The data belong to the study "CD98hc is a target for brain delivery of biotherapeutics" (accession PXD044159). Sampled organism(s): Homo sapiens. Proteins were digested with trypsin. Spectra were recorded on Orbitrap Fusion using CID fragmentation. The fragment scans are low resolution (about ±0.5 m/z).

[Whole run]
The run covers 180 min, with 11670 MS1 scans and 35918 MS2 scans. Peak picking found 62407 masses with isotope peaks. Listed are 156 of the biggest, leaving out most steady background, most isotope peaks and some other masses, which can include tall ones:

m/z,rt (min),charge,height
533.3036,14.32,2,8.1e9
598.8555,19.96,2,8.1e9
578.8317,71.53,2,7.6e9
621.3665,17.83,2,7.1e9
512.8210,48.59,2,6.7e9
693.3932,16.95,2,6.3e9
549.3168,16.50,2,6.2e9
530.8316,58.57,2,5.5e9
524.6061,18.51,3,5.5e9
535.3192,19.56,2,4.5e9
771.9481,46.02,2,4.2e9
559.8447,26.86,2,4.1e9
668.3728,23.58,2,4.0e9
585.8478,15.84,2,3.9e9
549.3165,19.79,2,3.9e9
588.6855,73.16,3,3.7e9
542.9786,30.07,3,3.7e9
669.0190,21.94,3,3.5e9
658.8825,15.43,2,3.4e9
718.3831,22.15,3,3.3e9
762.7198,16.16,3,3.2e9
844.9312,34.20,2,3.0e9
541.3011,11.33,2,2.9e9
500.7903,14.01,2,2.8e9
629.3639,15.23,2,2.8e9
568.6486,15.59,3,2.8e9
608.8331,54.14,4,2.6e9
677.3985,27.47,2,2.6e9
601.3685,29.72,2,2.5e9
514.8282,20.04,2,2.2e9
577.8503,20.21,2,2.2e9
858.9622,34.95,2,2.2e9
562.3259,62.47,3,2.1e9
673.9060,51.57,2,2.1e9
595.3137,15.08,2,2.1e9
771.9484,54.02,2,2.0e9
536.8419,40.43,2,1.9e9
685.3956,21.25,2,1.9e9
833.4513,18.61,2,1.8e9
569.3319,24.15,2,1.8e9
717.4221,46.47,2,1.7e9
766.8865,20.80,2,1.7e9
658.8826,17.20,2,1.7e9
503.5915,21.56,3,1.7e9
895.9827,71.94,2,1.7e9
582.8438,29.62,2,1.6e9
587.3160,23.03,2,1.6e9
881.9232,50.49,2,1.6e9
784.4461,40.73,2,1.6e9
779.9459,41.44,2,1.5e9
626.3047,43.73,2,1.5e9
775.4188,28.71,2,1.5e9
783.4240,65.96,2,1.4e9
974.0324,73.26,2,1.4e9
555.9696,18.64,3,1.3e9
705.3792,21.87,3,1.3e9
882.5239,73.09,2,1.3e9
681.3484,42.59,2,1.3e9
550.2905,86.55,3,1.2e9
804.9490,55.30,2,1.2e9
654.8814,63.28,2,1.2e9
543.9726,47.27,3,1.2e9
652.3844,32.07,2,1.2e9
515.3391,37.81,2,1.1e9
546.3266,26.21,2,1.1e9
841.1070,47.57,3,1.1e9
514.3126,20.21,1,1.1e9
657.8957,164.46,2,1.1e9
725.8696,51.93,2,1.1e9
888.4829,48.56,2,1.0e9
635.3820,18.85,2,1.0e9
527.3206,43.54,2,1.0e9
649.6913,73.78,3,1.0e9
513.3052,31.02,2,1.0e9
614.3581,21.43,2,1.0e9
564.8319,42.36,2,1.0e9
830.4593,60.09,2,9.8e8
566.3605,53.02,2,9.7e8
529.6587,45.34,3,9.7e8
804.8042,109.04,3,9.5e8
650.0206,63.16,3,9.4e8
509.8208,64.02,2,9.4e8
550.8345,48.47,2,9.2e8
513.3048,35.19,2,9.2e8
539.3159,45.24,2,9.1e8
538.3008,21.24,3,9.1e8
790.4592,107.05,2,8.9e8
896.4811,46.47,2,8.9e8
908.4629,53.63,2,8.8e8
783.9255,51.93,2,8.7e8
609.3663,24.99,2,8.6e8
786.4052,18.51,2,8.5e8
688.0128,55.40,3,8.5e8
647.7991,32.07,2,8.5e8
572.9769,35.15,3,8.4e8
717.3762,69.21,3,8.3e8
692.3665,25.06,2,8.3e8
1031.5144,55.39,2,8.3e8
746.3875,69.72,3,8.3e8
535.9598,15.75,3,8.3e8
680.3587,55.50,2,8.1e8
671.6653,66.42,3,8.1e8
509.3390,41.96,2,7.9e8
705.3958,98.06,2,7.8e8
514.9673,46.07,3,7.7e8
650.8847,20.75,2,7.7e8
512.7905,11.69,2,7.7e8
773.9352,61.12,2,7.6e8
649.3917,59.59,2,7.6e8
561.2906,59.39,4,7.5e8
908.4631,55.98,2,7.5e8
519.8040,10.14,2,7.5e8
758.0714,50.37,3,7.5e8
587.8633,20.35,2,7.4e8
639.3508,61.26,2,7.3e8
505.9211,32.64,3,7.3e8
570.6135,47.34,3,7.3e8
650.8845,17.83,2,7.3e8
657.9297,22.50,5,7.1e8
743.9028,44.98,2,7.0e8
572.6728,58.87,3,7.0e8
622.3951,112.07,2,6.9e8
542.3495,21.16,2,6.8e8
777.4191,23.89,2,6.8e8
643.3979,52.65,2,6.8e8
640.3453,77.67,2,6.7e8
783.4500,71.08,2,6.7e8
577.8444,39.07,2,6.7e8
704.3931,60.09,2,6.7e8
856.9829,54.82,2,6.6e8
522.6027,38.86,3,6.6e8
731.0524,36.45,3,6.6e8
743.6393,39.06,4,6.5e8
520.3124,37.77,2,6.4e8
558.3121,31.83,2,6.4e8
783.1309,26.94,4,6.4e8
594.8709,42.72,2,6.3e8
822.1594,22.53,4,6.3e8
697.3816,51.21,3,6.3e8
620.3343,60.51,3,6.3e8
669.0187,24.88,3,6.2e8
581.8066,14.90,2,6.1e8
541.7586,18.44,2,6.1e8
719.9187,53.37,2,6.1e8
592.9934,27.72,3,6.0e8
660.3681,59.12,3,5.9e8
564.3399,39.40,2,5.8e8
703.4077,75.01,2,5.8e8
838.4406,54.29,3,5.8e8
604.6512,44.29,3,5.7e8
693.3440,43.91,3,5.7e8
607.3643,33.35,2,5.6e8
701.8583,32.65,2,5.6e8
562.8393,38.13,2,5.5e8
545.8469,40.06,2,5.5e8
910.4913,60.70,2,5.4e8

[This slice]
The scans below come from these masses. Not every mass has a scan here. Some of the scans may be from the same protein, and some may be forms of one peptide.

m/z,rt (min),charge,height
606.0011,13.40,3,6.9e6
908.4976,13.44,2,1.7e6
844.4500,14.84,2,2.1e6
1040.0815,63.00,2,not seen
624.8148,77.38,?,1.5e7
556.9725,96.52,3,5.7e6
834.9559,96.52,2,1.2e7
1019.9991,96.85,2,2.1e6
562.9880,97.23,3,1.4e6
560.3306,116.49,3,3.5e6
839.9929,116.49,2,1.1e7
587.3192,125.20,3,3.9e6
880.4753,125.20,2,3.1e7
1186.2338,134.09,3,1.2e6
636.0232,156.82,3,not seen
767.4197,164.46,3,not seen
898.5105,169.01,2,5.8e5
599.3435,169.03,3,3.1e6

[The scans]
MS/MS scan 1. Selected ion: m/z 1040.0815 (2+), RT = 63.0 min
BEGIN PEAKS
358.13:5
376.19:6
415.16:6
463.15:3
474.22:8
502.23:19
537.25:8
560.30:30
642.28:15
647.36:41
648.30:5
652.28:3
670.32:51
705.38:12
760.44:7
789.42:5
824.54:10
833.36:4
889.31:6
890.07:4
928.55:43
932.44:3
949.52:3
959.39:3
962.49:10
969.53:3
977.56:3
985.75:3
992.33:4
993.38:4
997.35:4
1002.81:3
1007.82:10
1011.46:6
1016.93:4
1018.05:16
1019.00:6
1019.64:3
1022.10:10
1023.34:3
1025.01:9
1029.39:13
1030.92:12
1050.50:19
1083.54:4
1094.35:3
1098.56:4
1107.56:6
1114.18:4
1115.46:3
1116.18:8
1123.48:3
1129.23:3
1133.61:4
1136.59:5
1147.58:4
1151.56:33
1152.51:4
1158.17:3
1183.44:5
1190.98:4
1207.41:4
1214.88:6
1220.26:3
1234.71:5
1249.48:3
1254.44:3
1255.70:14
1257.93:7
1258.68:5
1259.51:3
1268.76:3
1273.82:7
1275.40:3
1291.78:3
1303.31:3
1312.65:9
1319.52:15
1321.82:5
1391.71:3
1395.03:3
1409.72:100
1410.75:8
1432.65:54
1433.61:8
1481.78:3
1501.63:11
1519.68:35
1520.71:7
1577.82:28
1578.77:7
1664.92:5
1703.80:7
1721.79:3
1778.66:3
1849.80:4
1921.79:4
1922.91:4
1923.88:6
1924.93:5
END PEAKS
Possible identities:
1. [+229.1629]-AGGSPAPGPETPAISPSK[+229.1629] (99%)
Annotated peaks:
  376.19 y1
  463.15 y2
  560.30 y3
  647.36 y4
  760.44 y5
  928.55 y7
  1029.39 y8
  1255.70 y10
  1312.65 y11
  1409.72 y12
  705.38 y12²⁺
  1577.82 y14
  789.42 y14²⁺
  1664.92 y15
  1721.79 y16
  358.13 b2
  415.16 b3
  502.23 b4
  670.32 b6
  824.54 b8
  1050.50 b10
  1151.56 b11
  1319.52 b13
  1432.65 b14
  1519.68 b15
  1703.80 b17
  1011.46 y8-H2O
  1391.71 y12-H2O
  652.28 b6-H2O
  1133.61 b11-H2O
  1501.63 b15-H2O
  474.22 a4
  642.28 a6
  1030.92 precursor-H2O²⁺
  648.30 y4 13C
  1152.51 b11 13C
  1410.75 y12 13C
  1433.61 b14 13C
  1520.71 b15 13C
  1578.77 y14 13C

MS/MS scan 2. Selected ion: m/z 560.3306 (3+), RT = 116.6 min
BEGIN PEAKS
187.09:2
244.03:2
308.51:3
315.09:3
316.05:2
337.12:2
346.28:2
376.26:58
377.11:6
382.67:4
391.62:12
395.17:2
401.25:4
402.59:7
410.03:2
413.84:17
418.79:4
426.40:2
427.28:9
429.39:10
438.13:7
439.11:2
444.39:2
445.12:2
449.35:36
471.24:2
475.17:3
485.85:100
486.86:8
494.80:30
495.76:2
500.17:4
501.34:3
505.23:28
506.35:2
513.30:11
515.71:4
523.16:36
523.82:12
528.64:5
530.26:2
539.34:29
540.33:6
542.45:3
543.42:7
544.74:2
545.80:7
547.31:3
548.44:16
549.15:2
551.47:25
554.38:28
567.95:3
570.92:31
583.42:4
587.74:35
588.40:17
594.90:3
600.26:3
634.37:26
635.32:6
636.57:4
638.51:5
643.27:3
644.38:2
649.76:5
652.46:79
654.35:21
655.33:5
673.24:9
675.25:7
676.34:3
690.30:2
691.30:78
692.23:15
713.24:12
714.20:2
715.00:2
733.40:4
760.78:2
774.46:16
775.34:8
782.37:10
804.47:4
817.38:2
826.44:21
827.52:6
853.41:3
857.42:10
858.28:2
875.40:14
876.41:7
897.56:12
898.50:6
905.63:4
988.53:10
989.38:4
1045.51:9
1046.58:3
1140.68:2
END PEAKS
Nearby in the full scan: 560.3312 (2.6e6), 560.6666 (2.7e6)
Possible identities:
1. [+229.1629]-QFGIVTIGEEK[+229.1629] (95%)
Annotated peaks:
  376.26 y1
  634.37 y3
  691.30 y4
  804.47 y5
  675.25 b4
  774.46 b5
  875.40 b6
  988.53 b7
  494.80 b7²⁺
  1045.51 b8
  523.16 b8²⁺
  652.46 b10²⁺
  673.24 y4-H2O
  857.42 b6-H2O
  429.39 b6-H2O²⁺
  485.85 b7-H2O²⁺
  505.23 y2 or b2
  587.74 y9²⁺ or b9²⁺
  554.38 precursor-H2O³⁺
  377.11 y1 13C
  635.32 y3 13C
  676.34 b4 13C
  692.23 y4 13C
  775.34 b5 13C
  858.28 b6-H2O 13C
  876.41 b6 13C
  989.38 b7 13C
  1046.58 b8 13C

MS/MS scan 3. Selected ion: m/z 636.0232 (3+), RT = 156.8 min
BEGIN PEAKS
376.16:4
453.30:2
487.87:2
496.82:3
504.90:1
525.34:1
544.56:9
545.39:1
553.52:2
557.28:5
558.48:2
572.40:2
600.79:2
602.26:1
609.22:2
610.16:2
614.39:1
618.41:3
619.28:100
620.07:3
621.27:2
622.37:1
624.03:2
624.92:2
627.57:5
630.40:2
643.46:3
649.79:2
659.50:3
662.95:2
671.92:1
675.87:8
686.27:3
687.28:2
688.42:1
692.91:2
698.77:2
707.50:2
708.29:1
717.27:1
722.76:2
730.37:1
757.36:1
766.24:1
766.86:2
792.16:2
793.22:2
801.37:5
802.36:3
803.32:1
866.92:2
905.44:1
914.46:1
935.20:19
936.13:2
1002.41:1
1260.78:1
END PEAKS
Possible identities:
1. [+229.1629]-TANYLISIDPVDLSR (90%)
Annotated peaks:
  686.27 y6
  801.37 y7
  496.82 b7²⁺
  659.50 b10²⁺
  487.87 b7-H2O²⁺
  544.56 b8-H2O²⁺
  802.36 y7 13C

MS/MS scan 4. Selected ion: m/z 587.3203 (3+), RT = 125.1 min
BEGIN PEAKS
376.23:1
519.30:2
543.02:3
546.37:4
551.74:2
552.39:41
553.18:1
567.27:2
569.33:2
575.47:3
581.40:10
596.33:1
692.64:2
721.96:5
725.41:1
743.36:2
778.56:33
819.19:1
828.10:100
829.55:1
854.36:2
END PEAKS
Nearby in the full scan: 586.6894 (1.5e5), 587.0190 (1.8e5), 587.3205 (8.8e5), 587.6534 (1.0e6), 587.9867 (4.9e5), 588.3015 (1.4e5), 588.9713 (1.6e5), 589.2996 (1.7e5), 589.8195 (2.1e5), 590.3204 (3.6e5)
Possible identities:
1. [+229.1629]-LTTPTYGDLNHLVS (90%)
Annotated peaks:
  854.36 y8
  721.96 b11²⁺
  778.56 b12²⁺
  828.10 b13²⁺
  581.40 precursor-H2O³⁺

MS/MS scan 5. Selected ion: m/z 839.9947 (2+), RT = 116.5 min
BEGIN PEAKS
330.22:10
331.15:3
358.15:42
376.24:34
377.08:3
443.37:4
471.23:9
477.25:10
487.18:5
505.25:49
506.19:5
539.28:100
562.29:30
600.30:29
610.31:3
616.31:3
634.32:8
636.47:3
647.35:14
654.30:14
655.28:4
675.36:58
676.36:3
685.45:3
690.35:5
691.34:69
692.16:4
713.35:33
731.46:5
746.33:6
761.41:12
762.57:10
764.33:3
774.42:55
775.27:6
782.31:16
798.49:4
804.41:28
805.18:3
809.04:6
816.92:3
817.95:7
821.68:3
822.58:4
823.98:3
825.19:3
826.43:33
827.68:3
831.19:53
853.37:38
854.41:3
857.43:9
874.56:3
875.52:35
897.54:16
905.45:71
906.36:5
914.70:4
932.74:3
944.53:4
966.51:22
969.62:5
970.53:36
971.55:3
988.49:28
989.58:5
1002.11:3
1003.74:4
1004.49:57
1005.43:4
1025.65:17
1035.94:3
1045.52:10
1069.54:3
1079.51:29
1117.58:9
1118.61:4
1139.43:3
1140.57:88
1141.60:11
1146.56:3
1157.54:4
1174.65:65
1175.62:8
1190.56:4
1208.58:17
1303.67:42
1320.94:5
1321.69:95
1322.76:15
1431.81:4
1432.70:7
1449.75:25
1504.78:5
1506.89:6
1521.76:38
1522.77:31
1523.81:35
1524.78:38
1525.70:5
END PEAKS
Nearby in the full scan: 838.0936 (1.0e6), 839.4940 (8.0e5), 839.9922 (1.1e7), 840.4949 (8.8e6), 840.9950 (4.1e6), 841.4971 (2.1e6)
Same neutral mass as scan 2, in a different charge state and at about the same time. Shared peaks include scan 2's b5, b6, b7, b8, y1, y3, y4 and y5.
Possible identities:
1. [+229.1629]-QFGIVTIGEEK[+229.1629] (99%)
Annotated peaks:
  376.24 y1
  634.32 y3
  691.34 y4
  804.41 y5
  905.45 y6
  1004.49 y7
  1117.58 y8
  1174.65 y9
  1321.69 y10
  358.15 b1
  562.29 b3
  675.36 b4
  774.42 b5
  875.52 b6
  988.49 b7
  1045.52 b8
  1303.67 b10
  616.31 y3-H2O
  857.43 b6-H2O
  970.53 b7-H2O
  330.22 a1
  477.25 a2
  647.35 a4
  505.25 y2 or b2
  831.19 precursor-H2O²⁺
  377.08 y1 13C
  676.36 b4 13C
  692.16 y4 13C
  775.27 b5 13C
  906.36 y6 13C
  989.58 b7 13C
  1005.43 y7 13C
  1118.61 y8 13C
  1175.62 y9 13C
  1322.76 y10 13C

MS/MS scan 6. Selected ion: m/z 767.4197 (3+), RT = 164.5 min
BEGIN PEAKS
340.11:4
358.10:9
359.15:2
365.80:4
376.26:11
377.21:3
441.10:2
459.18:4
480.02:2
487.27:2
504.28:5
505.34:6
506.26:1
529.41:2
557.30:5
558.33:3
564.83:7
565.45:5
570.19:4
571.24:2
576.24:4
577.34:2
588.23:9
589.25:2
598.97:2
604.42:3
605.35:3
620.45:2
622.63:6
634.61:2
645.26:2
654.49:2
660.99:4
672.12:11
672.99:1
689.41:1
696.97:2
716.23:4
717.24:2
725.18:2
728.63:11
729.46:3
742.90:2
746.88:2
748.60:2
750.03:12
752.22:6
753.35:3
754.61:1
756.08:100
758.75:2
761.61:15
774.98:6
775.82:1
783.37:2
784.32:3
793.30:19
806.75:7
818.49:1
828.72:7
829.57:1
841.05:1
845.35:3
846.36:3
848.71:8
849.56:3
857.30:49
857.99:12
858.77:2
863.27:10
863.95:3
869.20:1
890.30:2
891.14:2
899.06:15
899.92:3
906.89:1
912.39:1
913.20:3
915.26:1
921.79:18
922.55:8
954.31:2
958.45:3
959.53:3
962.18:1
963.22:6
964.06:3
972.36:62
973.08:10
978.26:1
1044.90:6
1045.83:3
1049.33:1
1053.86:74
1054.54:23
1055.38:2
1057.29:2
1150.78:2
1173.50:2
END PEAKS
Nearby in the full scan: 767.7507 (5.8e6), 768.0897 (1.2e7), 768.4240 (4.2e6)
Possible identities:
1. GHYTEGAELVDAVLDVVRK[+229.1629] (99%)
Annotated peaks:
  376.26 y1
  793.30 y12²⁺
  857.30 y14²⁺
  921.79 y15²⁺
  972.36 y16²⁺
  1053.86 y17²⁺
  358.10 b3
  459.18 b4
  588.23 b5
  716.23 b7
  845.35 b8
  958.45 b9
  340.11 b3-H2O
  570.19 b5-H2O
  672.12 y10²⁺ or b13²⁺
  728.63 y11²⁺ or b14²⁺
  761.61 precursor-H2O³⁺
  359.15 b3 13C
  377.21 y1 13C
  571.24 b5-H2O 13C
  589.25 b5 13C
  717.24 b7 13C

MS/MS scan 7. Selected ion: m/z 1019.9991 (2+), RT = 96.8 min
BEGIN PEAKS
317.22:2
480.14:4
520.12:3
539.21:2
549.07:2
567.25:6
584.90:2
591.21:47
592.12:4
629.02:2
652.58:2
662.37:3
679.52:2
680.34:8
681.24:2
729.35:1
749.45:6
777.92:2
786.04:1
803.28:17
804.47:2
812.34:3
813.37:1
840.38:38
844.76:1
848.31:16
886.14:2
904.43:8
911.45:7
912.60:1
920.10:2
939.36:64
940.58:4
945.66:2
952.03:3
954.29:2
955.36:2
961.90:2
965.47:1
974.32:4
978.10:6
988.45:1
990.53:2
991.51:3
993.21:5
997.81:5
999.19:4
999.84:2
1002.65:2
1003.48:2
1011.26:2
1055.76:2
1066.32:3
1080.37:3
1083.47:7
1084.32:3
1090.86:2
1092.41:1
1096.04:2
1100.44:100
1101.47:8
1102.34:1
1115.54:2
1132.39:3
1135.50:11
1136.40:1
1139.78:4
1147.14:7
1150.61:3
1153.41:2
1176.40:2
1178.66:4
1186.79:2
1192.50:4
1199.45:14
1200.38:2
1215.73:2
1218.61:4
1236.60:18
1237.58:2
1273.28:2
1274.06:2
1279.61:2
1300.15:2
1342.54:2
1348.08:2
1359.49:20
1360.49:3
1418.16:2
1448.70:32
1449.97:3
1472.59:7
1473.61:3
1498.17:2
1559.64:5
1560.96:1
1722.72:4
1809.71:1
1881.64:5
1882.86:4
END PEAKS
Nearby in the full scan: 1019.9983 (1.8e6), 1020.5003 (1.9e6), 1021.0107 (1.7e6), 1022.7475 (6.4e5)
Possible identities:
1. [+229.1629]-SYSLC[+57.0215]VPVTPDAGC[+57.0215]GAR (99%)
Annotated peaks:
  520.12 y5
  591.21 y6
  803.28 y8
  904.43 y9
  1003.48 y10
  1100.44 y11
  1199.45 y12
  1359.49 y13
  1472.59 y14
  1559.64 y15
  1722.72 y16
  317.22 b1
  480.14 b2
  567.25 b3
  680.34 b4
  840.38 b5
  939.36 b6
  1135.50 b8
  1236.60 b9
  1448.70 b11
  1083.47 y11-NH3
  662.37 b4-H2O
  1218.61 b9-H2O
  539.21 a3
  812.34 a5
  911.45 a6
  592.12 y6 13C
  681.24 b4 13C
  804.47 y8 13C
  1084.32 y11-NH3 13C
  1101.47 y11 13C
  1136.40 b8 13C
  1200.38 y12 13C
  1237.58 b9 13C
  1360.49 y13 13C
  1473.61 y14 13C

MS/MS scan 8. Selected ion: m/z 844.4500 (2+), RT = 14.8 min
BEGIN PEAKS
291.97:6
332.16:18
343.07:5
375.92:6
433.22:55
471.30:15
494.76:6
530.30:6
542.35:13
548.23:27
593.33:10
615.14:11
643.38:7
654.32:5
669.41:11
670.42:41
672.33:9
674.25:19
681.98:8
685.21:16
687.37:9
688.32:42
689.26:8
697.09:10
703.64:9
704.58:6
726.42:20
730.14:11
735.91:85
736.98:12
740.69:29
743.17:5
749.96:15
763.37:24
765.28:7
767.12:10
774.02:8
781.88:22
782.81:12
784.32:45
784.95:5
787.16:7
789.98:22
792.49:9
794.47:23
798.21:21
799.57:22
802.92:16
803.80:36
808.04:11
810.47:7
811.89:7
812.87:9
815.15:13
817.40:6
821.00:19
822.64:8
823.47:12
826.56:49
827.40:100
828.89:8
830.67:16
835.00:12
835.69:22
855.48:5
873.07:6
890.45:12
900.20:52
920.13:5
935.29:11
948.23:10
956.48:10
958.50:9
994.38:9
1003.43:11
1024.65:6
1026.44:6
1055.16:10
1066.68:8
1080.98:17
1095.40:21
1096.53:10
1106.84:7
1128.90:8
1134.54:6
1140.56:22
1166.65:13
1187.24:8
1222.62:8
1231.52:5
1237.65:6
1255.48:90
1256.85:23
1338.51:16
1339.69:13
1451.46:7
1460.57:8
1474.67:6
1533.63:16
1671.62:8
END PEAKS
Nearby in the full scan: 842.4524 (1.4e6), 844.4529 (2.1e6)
Possible identities:
1. HVLTAAHC[+57.0215]IHDGK[+229.1629] (99%)
Annotated peaks:
  433.22 y2
  548.23 y3
  685.21 y4
  958.50 y6
  1095.40 y7
  1166.65 y8
  1338.51 y10
  726.42 y11²⁺
  593.33 b6
  890.45 b8
  1003.43 b9
  1140.56 b10
  1255.48 b11
  530.30 y3-H2O
  332.16 b3-H2O
  1096.53 y7 13C
  1339.69 y10 13C

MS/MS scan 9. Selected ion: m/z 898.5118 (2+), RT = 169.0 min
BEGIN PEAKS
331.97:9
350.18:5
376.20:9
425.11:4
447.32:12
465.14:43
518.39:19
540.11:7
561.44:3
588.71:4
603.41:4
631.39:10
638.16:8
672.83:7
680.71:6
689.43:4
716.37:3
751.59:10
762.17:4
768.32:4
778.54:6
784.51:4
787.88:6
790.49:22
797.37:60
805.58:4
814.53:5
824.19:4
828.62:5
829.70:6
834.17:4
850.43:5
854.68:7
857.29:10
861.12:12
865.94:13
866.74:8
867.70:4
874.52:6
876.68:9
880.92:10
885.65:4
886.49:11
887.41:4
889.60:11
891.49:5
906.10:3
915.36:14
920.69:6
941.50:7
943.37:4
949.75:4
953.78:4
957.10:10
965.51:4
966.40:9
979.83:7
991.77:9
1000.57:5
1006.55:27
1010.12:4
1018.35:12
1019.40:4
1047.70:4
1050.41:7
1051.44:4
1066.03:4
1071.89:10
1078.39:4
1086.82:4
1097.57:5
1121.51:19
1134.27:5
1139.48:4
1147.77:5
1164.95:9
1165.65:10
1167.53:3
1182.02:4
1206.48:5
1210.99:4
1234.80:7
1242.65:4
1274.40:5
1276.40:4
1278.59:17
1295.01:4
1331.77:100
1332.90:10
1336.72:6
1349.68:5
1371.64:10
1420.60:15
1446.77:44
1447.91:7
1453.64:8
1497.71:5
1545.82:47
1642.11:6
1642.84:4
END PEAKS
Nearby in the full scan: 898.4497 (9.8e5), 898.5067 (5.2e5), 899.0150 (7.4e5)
Possible identities:
1. HLVDPIDDLFLAAK[+229.1629] (99%)
Annotated peaks:
  376.20 y1
  447.32 y2
  518.39 y3
  631.39 y4
  778.54 y5
  891.49 y6
  1006.55 y7
  1121.51 y8
  1234.80 y9
  1331.77 y10
  1446.77 y11
  1545.82 y12
  350.18 b3
  465.14 b4
  790.49 b7
  1018.35 b9
  1165.65 b10
  1278.59 b11
  1349.68 b12
  1420.60 b13
  874.52 y6-NH3
  331.97 b3-H2O
  1000.57 b9-H2O
  889.60 precursor-H2O²⁺
  1019.40 b9 13C
  1332.90 y10 13C
  1447.91 y11 13C

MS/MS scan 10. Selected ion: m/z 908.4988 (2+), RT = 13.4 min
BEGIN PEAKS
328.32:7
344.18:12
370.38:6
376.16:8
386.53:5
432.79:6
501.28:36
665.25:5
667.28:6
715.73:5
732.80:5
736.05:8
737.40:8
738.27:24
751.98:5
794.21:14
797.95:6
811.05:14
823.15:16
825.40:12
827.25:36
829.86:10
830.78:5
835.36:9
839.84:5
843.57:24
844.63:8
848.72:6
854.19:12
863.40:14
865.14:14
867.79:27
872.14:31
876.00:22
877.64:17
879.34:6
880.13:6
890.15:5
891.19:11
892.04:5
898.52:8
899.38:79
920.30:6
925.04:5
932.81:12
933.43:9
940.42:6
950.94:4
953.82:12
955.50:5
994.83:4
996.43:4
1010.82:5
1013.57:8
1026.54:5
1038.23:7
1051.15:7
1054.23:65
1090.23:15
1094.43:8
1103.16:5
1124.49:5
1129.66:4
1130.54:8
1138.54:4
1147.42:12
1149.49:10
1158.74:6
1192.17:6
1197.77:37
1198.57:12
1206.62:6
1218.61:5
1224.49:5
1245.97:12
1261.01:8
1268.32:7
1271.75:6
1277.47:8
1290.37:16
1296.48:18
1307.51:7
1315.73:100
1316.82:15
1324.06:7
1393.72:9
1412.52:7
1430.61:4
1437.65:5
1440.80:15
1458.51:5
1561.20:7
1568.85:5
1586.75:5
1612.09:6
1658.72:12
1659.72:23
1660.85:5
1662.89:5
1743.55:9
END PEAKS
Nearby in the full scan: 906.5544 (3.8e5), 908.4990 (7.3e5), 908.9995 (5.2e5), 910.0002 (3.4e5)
Possible identities:
1. [+229.1629]-RDPAGHSQAGAYK[+229.1629] (99%)
Annotated peaks:
  376.16 y1
  667.28 y4
  738.27 y5
  1147.42 y9
  1218.61 y10
  1315.73 y11
  1430.61 y12
  501.28 b2
  863.40 b6
  1149.49 b9
  1206.62 b10
  1277.47 b11
  1440.80 b12
  1129.66 y9-H2O
  1130.54 y9-NH3
  933.43 b7-NH3
  899.38 precursor-H2O²⁺
  1316.82 y11 13C

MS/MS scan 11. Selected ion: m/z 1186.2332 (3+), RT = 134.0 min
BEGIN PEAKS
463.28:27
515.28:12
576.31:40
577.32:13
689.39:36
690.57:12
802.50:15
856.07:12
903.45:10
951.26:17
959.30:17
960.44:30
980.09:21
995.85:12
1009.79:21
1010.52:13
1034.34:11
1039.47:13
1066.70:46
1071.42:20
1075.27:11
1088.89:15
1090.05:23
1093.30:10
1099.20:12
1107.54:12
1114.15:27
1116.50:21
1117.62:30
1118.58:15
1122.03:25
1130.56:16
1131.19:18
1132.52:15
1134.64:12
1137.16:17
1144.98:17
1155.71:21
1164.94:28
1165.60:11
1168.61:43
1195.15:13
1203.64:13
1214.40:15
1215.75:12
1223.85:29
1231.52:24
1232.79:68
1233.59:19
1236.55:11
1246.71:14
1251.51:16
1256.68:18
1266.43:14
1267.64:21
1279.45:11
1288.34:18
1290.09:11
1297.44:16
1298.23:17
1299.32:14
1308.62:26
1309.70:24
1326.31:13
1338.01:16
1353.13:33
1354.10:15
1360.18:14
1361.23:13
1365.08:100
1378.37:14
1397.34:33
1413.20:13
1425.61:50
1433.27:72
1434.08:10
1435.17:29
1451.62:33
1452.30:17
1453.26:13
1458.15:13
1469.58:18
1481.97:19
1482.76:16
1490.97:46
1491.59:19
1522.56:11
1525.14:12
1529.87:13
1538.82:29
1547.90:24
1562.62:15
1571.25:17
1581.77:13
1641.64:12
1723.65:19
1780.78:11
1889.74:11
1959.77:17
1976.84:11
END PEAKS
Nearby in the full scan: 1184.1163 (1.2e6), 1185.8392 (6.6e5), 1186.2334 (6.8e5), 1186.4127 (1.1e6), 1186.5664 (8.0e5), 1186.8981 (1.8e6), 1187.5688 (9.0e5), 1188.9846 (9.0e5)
Possible identities:
1. EAESC[+57.0215]DC[+57.0215]LQGFQLTHSLGGGTGSGM[+15.9949]GTLLISK[+229.1629] (65%)
2. EAESC[+57.0215]DC[+57.0215]LQGFQLTHSLGGGTGSGM[+15.9949]GTLLLSK[+229.1629] (35%)
Leucine and isoleucine cannot be told apart here.
Annotated peaks (best match):
  463.28 y2
  576.31 y3
  689.39 y4
  802.50 y5
  903.45 y6
  960.44 y7
  1107.54 y8
  1251.51 y10
  1308.62 y11
  1780.78 y17
  1010.52 y19²⁺
  1066.70 y20²⁺
  1130.56 y21²⁺
  1232.79 y23²⁺
  1353.13 y25²⁺
  1433.27 y26²⁺
  1571.25 y28²⁺
  1093.30 b9
  1297.44 b11
  1425.61 b12
  1976.84 b17
  1378.37 b27²⁺
  1491.59 b29²⁺
  1547.90 b30²⁺
  1075.27 b9-H2O
  1279.45 b11-H2O
  980.09 b17-H2O²⁺
  1290.09 b25-H2O²⁺
  1538.82 b30-H2O²⁺ or b13
  577.32 y3 13C
  690.57 y4 13C
  1309.70 y11 13C

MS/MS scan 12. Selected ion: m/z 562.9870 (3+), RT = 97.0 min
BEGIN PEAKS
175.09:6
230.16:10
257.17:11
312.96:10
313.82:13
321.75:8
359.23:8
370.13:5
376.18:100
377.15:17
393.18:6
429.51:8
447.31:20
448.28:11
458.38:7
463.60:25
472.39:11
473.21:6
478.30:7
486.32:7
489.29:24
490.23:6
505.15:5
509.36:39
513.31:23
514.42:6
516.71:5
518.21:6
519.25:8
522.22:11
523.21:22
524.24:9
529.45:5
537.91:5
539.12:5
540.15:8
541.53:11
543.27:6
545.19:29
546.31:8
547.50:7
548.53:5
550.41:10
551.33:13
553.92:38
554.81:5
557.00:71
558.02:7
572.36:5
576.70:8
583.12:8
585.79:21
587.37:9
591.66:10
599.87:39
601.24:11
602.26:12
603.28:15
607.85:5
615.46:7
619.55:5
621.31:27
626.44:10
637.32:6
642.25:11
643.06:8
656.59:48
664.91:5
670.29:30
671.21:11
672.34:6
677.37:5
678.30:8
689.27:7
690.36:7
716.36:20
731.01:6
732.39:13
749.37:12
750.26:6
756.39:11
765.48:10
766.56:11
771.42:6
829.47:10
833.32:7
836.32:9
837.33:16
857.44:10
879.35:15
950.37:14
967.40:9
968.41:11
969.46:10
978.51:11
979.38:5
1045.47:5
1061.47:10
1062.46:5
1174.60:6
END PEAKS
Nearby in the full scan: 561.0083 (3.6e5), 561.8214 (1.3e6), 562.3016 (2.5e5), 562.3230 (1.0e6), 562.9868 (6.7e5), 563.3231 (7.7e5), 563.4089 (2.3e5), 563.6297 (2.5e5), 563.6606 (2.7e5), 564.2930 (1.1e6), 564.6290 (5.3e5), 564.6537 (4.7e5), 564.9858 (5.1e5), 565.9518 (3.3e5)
Possible identities:
1. [+229.1629]-MLLELSEEHK[+229.1629] (90%)
2. [+229.1629]-EVPDYLDHIK[+229.1629] (5%)
Different peptides fit this precursor.
Annotated peaks (best match):
  376.18 y1
  513.31 y2
  257.17 y2²⁺
  642.25 y3
  771.42 y4
  486.32 y6²⁺
  587.37 b3
  716.36 b4
  829.47 b5
  1045.47 b7
  523.21 b7²⁺
  1174.60 b8
  656.59 b9²⁺
  557.00 precursor-H2O³⁺
  377.15 y1 13C

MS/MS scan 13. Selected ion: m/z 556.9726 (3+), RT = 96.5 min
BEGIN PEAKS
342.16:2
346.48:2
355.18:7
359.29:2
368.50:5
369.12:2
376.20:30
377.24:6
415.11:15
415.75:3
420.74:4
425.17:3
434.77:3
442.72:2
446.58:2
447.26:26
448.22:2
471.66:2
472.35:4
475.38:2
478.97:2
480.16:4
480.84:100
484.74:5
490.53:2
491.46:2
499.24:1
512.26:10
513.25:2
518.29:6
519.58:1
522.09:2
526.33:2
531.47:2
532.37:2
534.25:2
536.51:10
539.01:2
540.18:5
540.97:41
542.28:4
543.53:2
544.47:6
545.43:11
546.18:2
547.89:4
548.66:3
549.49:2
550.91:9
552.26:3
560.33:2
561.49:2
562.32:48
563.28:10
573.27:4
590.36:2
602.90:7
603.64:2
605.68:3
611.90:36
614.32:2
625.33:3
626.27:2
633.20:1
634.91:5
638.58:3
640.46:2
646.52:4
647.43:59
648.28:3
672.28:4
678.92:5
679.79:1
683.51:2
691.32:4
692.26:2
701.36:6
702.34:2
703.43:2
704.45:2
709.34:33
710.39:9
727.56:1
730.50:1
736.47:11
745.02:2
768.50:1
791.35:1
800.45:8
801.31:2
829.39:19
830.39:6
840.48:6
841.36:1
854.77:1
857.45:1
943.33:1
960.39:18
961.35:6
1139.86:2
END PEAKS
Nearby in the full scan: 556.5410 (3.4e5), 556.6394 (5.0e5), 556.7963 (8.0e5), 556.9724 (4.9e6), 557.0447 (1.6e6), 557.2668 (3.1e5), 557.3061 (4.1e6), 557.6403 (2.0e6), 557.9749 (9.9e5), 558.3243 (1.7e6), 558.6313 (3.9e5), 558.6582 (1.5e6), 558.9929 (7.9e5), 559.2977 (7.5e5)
Possible identities:
1. [+229.1629]-ELTQQMFDAK[+229.1629] (99%)
Annotated peaks:
  376.20 y1
  447.26 y2
  562.32 y3
  709.34 y4
  355.18 y4²⁺
  840.48 y5
  420.74 y5²⁺
  484.74 y6²⁺
  573.27 b3
  701.36 b4
  829.39 b5
  415.11 b5²⁺
  960.39 b6
  480.84 b6²⁺
  611.90 b8²⁺
  647.43 b9²⁺
  691.32 y4-H2O
  545.43 b7-H2O²⁺ or a3
  550.91 precursor-H2O³⁺
  377.24 y1 13C
  448.22 y2 13C
  563.28 y3 13C
  692.26 y4-H2O 13C
  702.34 b4 13C
  710.39 y4 13C
  830.39 b5 13C
  841.36 y5 13C
  961.35 b6 13C

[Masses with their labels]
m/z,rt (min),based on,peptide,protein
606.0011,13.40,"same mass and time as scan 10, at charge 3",[+229.1629]-RDPAGHSQAGAYK[+229.1629],DGLUCY (or a close relative)
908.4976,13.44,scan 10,[+229.1629]-RDPAGHSQAGAYK[+229.1629],DGLUCY (or a close relative)
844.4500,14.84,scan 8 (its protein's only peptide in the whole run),HVLTAAHC[+57.0215]IHDGK[+229.1629],PRSS23 (rests on one peptide)
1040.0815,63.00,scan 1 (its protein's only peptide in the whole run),[+229.1629]-AGGSPAPGPETPAISPSK[+229.1629],DUT (rests on one peptide)
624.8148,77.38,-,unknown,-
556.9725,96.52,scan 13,[+229.1629]-ELTQQMFDAK[+229.1629],TUBB4A (or a close relative)
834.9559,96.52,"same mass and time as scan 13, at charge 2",[+229.1629]-ELTQQMFDAK[+229.1629],TUBB4A (or a close relative)
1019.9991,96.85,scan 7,[+229.1629]-SYSLC[+57.0215]VPVTPDAGC[+57.0215]GAR,CMPK2
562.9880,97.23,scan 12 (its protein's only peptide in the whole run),[+229.1629]-MLLELSEEHK[+229.1629],COMMD2 (rests on one peptide)
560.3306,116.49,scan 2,[+229.1629]-QFGIVTIGEEK[+229.1629],GPM6A
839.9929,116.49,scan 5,[+229.1629]-QFGIVTIGEEK[+229.1629],GPM6A
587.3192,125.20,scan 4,[+229.1629]-LTTPTYGDLNHLVS,TUBB4A (or a close relative)
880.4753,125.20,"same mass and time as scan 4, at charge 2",[+229.1629]-LTTPTYGDLNHLVS,TUBB4A (or a close relative)
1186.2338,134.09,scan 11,EAESC[+57.0215]DC[+57.0215]LQGFQLTHSLGGGTGSGM[+15.9949]GTLLISK[+229.1629] (I or L uncertain),TUBB4A (or a close relative)
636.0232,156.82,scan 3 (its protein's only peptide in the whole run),[+229.1629]-TANYLISIDPVDLSR,TULP3 (rests on one peptide)
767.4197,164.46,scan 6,GHYTEGAELVDAVLDVVRK[+229.1629],TUBB4A (or a close relative)
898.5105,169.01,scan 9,HLVDPIDDLFLAAK[+229.1629],DGLUCY (or a close relative)
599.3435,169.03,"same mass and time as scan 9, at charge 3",HLVDPIDDLFLAAK[+229.1629],DGLUCY (or a close relative)

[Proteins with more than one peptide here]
- Scans 4, 6, 11 and 13: 4 peptides of Tubulin beta-4A chain (TUBB4A, P04350). These scans cover residues 104-154, 217-230 and 288-297 of its 444 residues. Each could also come from a close relative.
- Scans 9 and 10: 2 peptides of Isoform 2 of D-glutamate cyclase, mitochondrial (DGLUCY, Q7Z3D6-2). These scans cover residues 140-152 and 460-473 of its 621 residues. Each could also come from a close relative.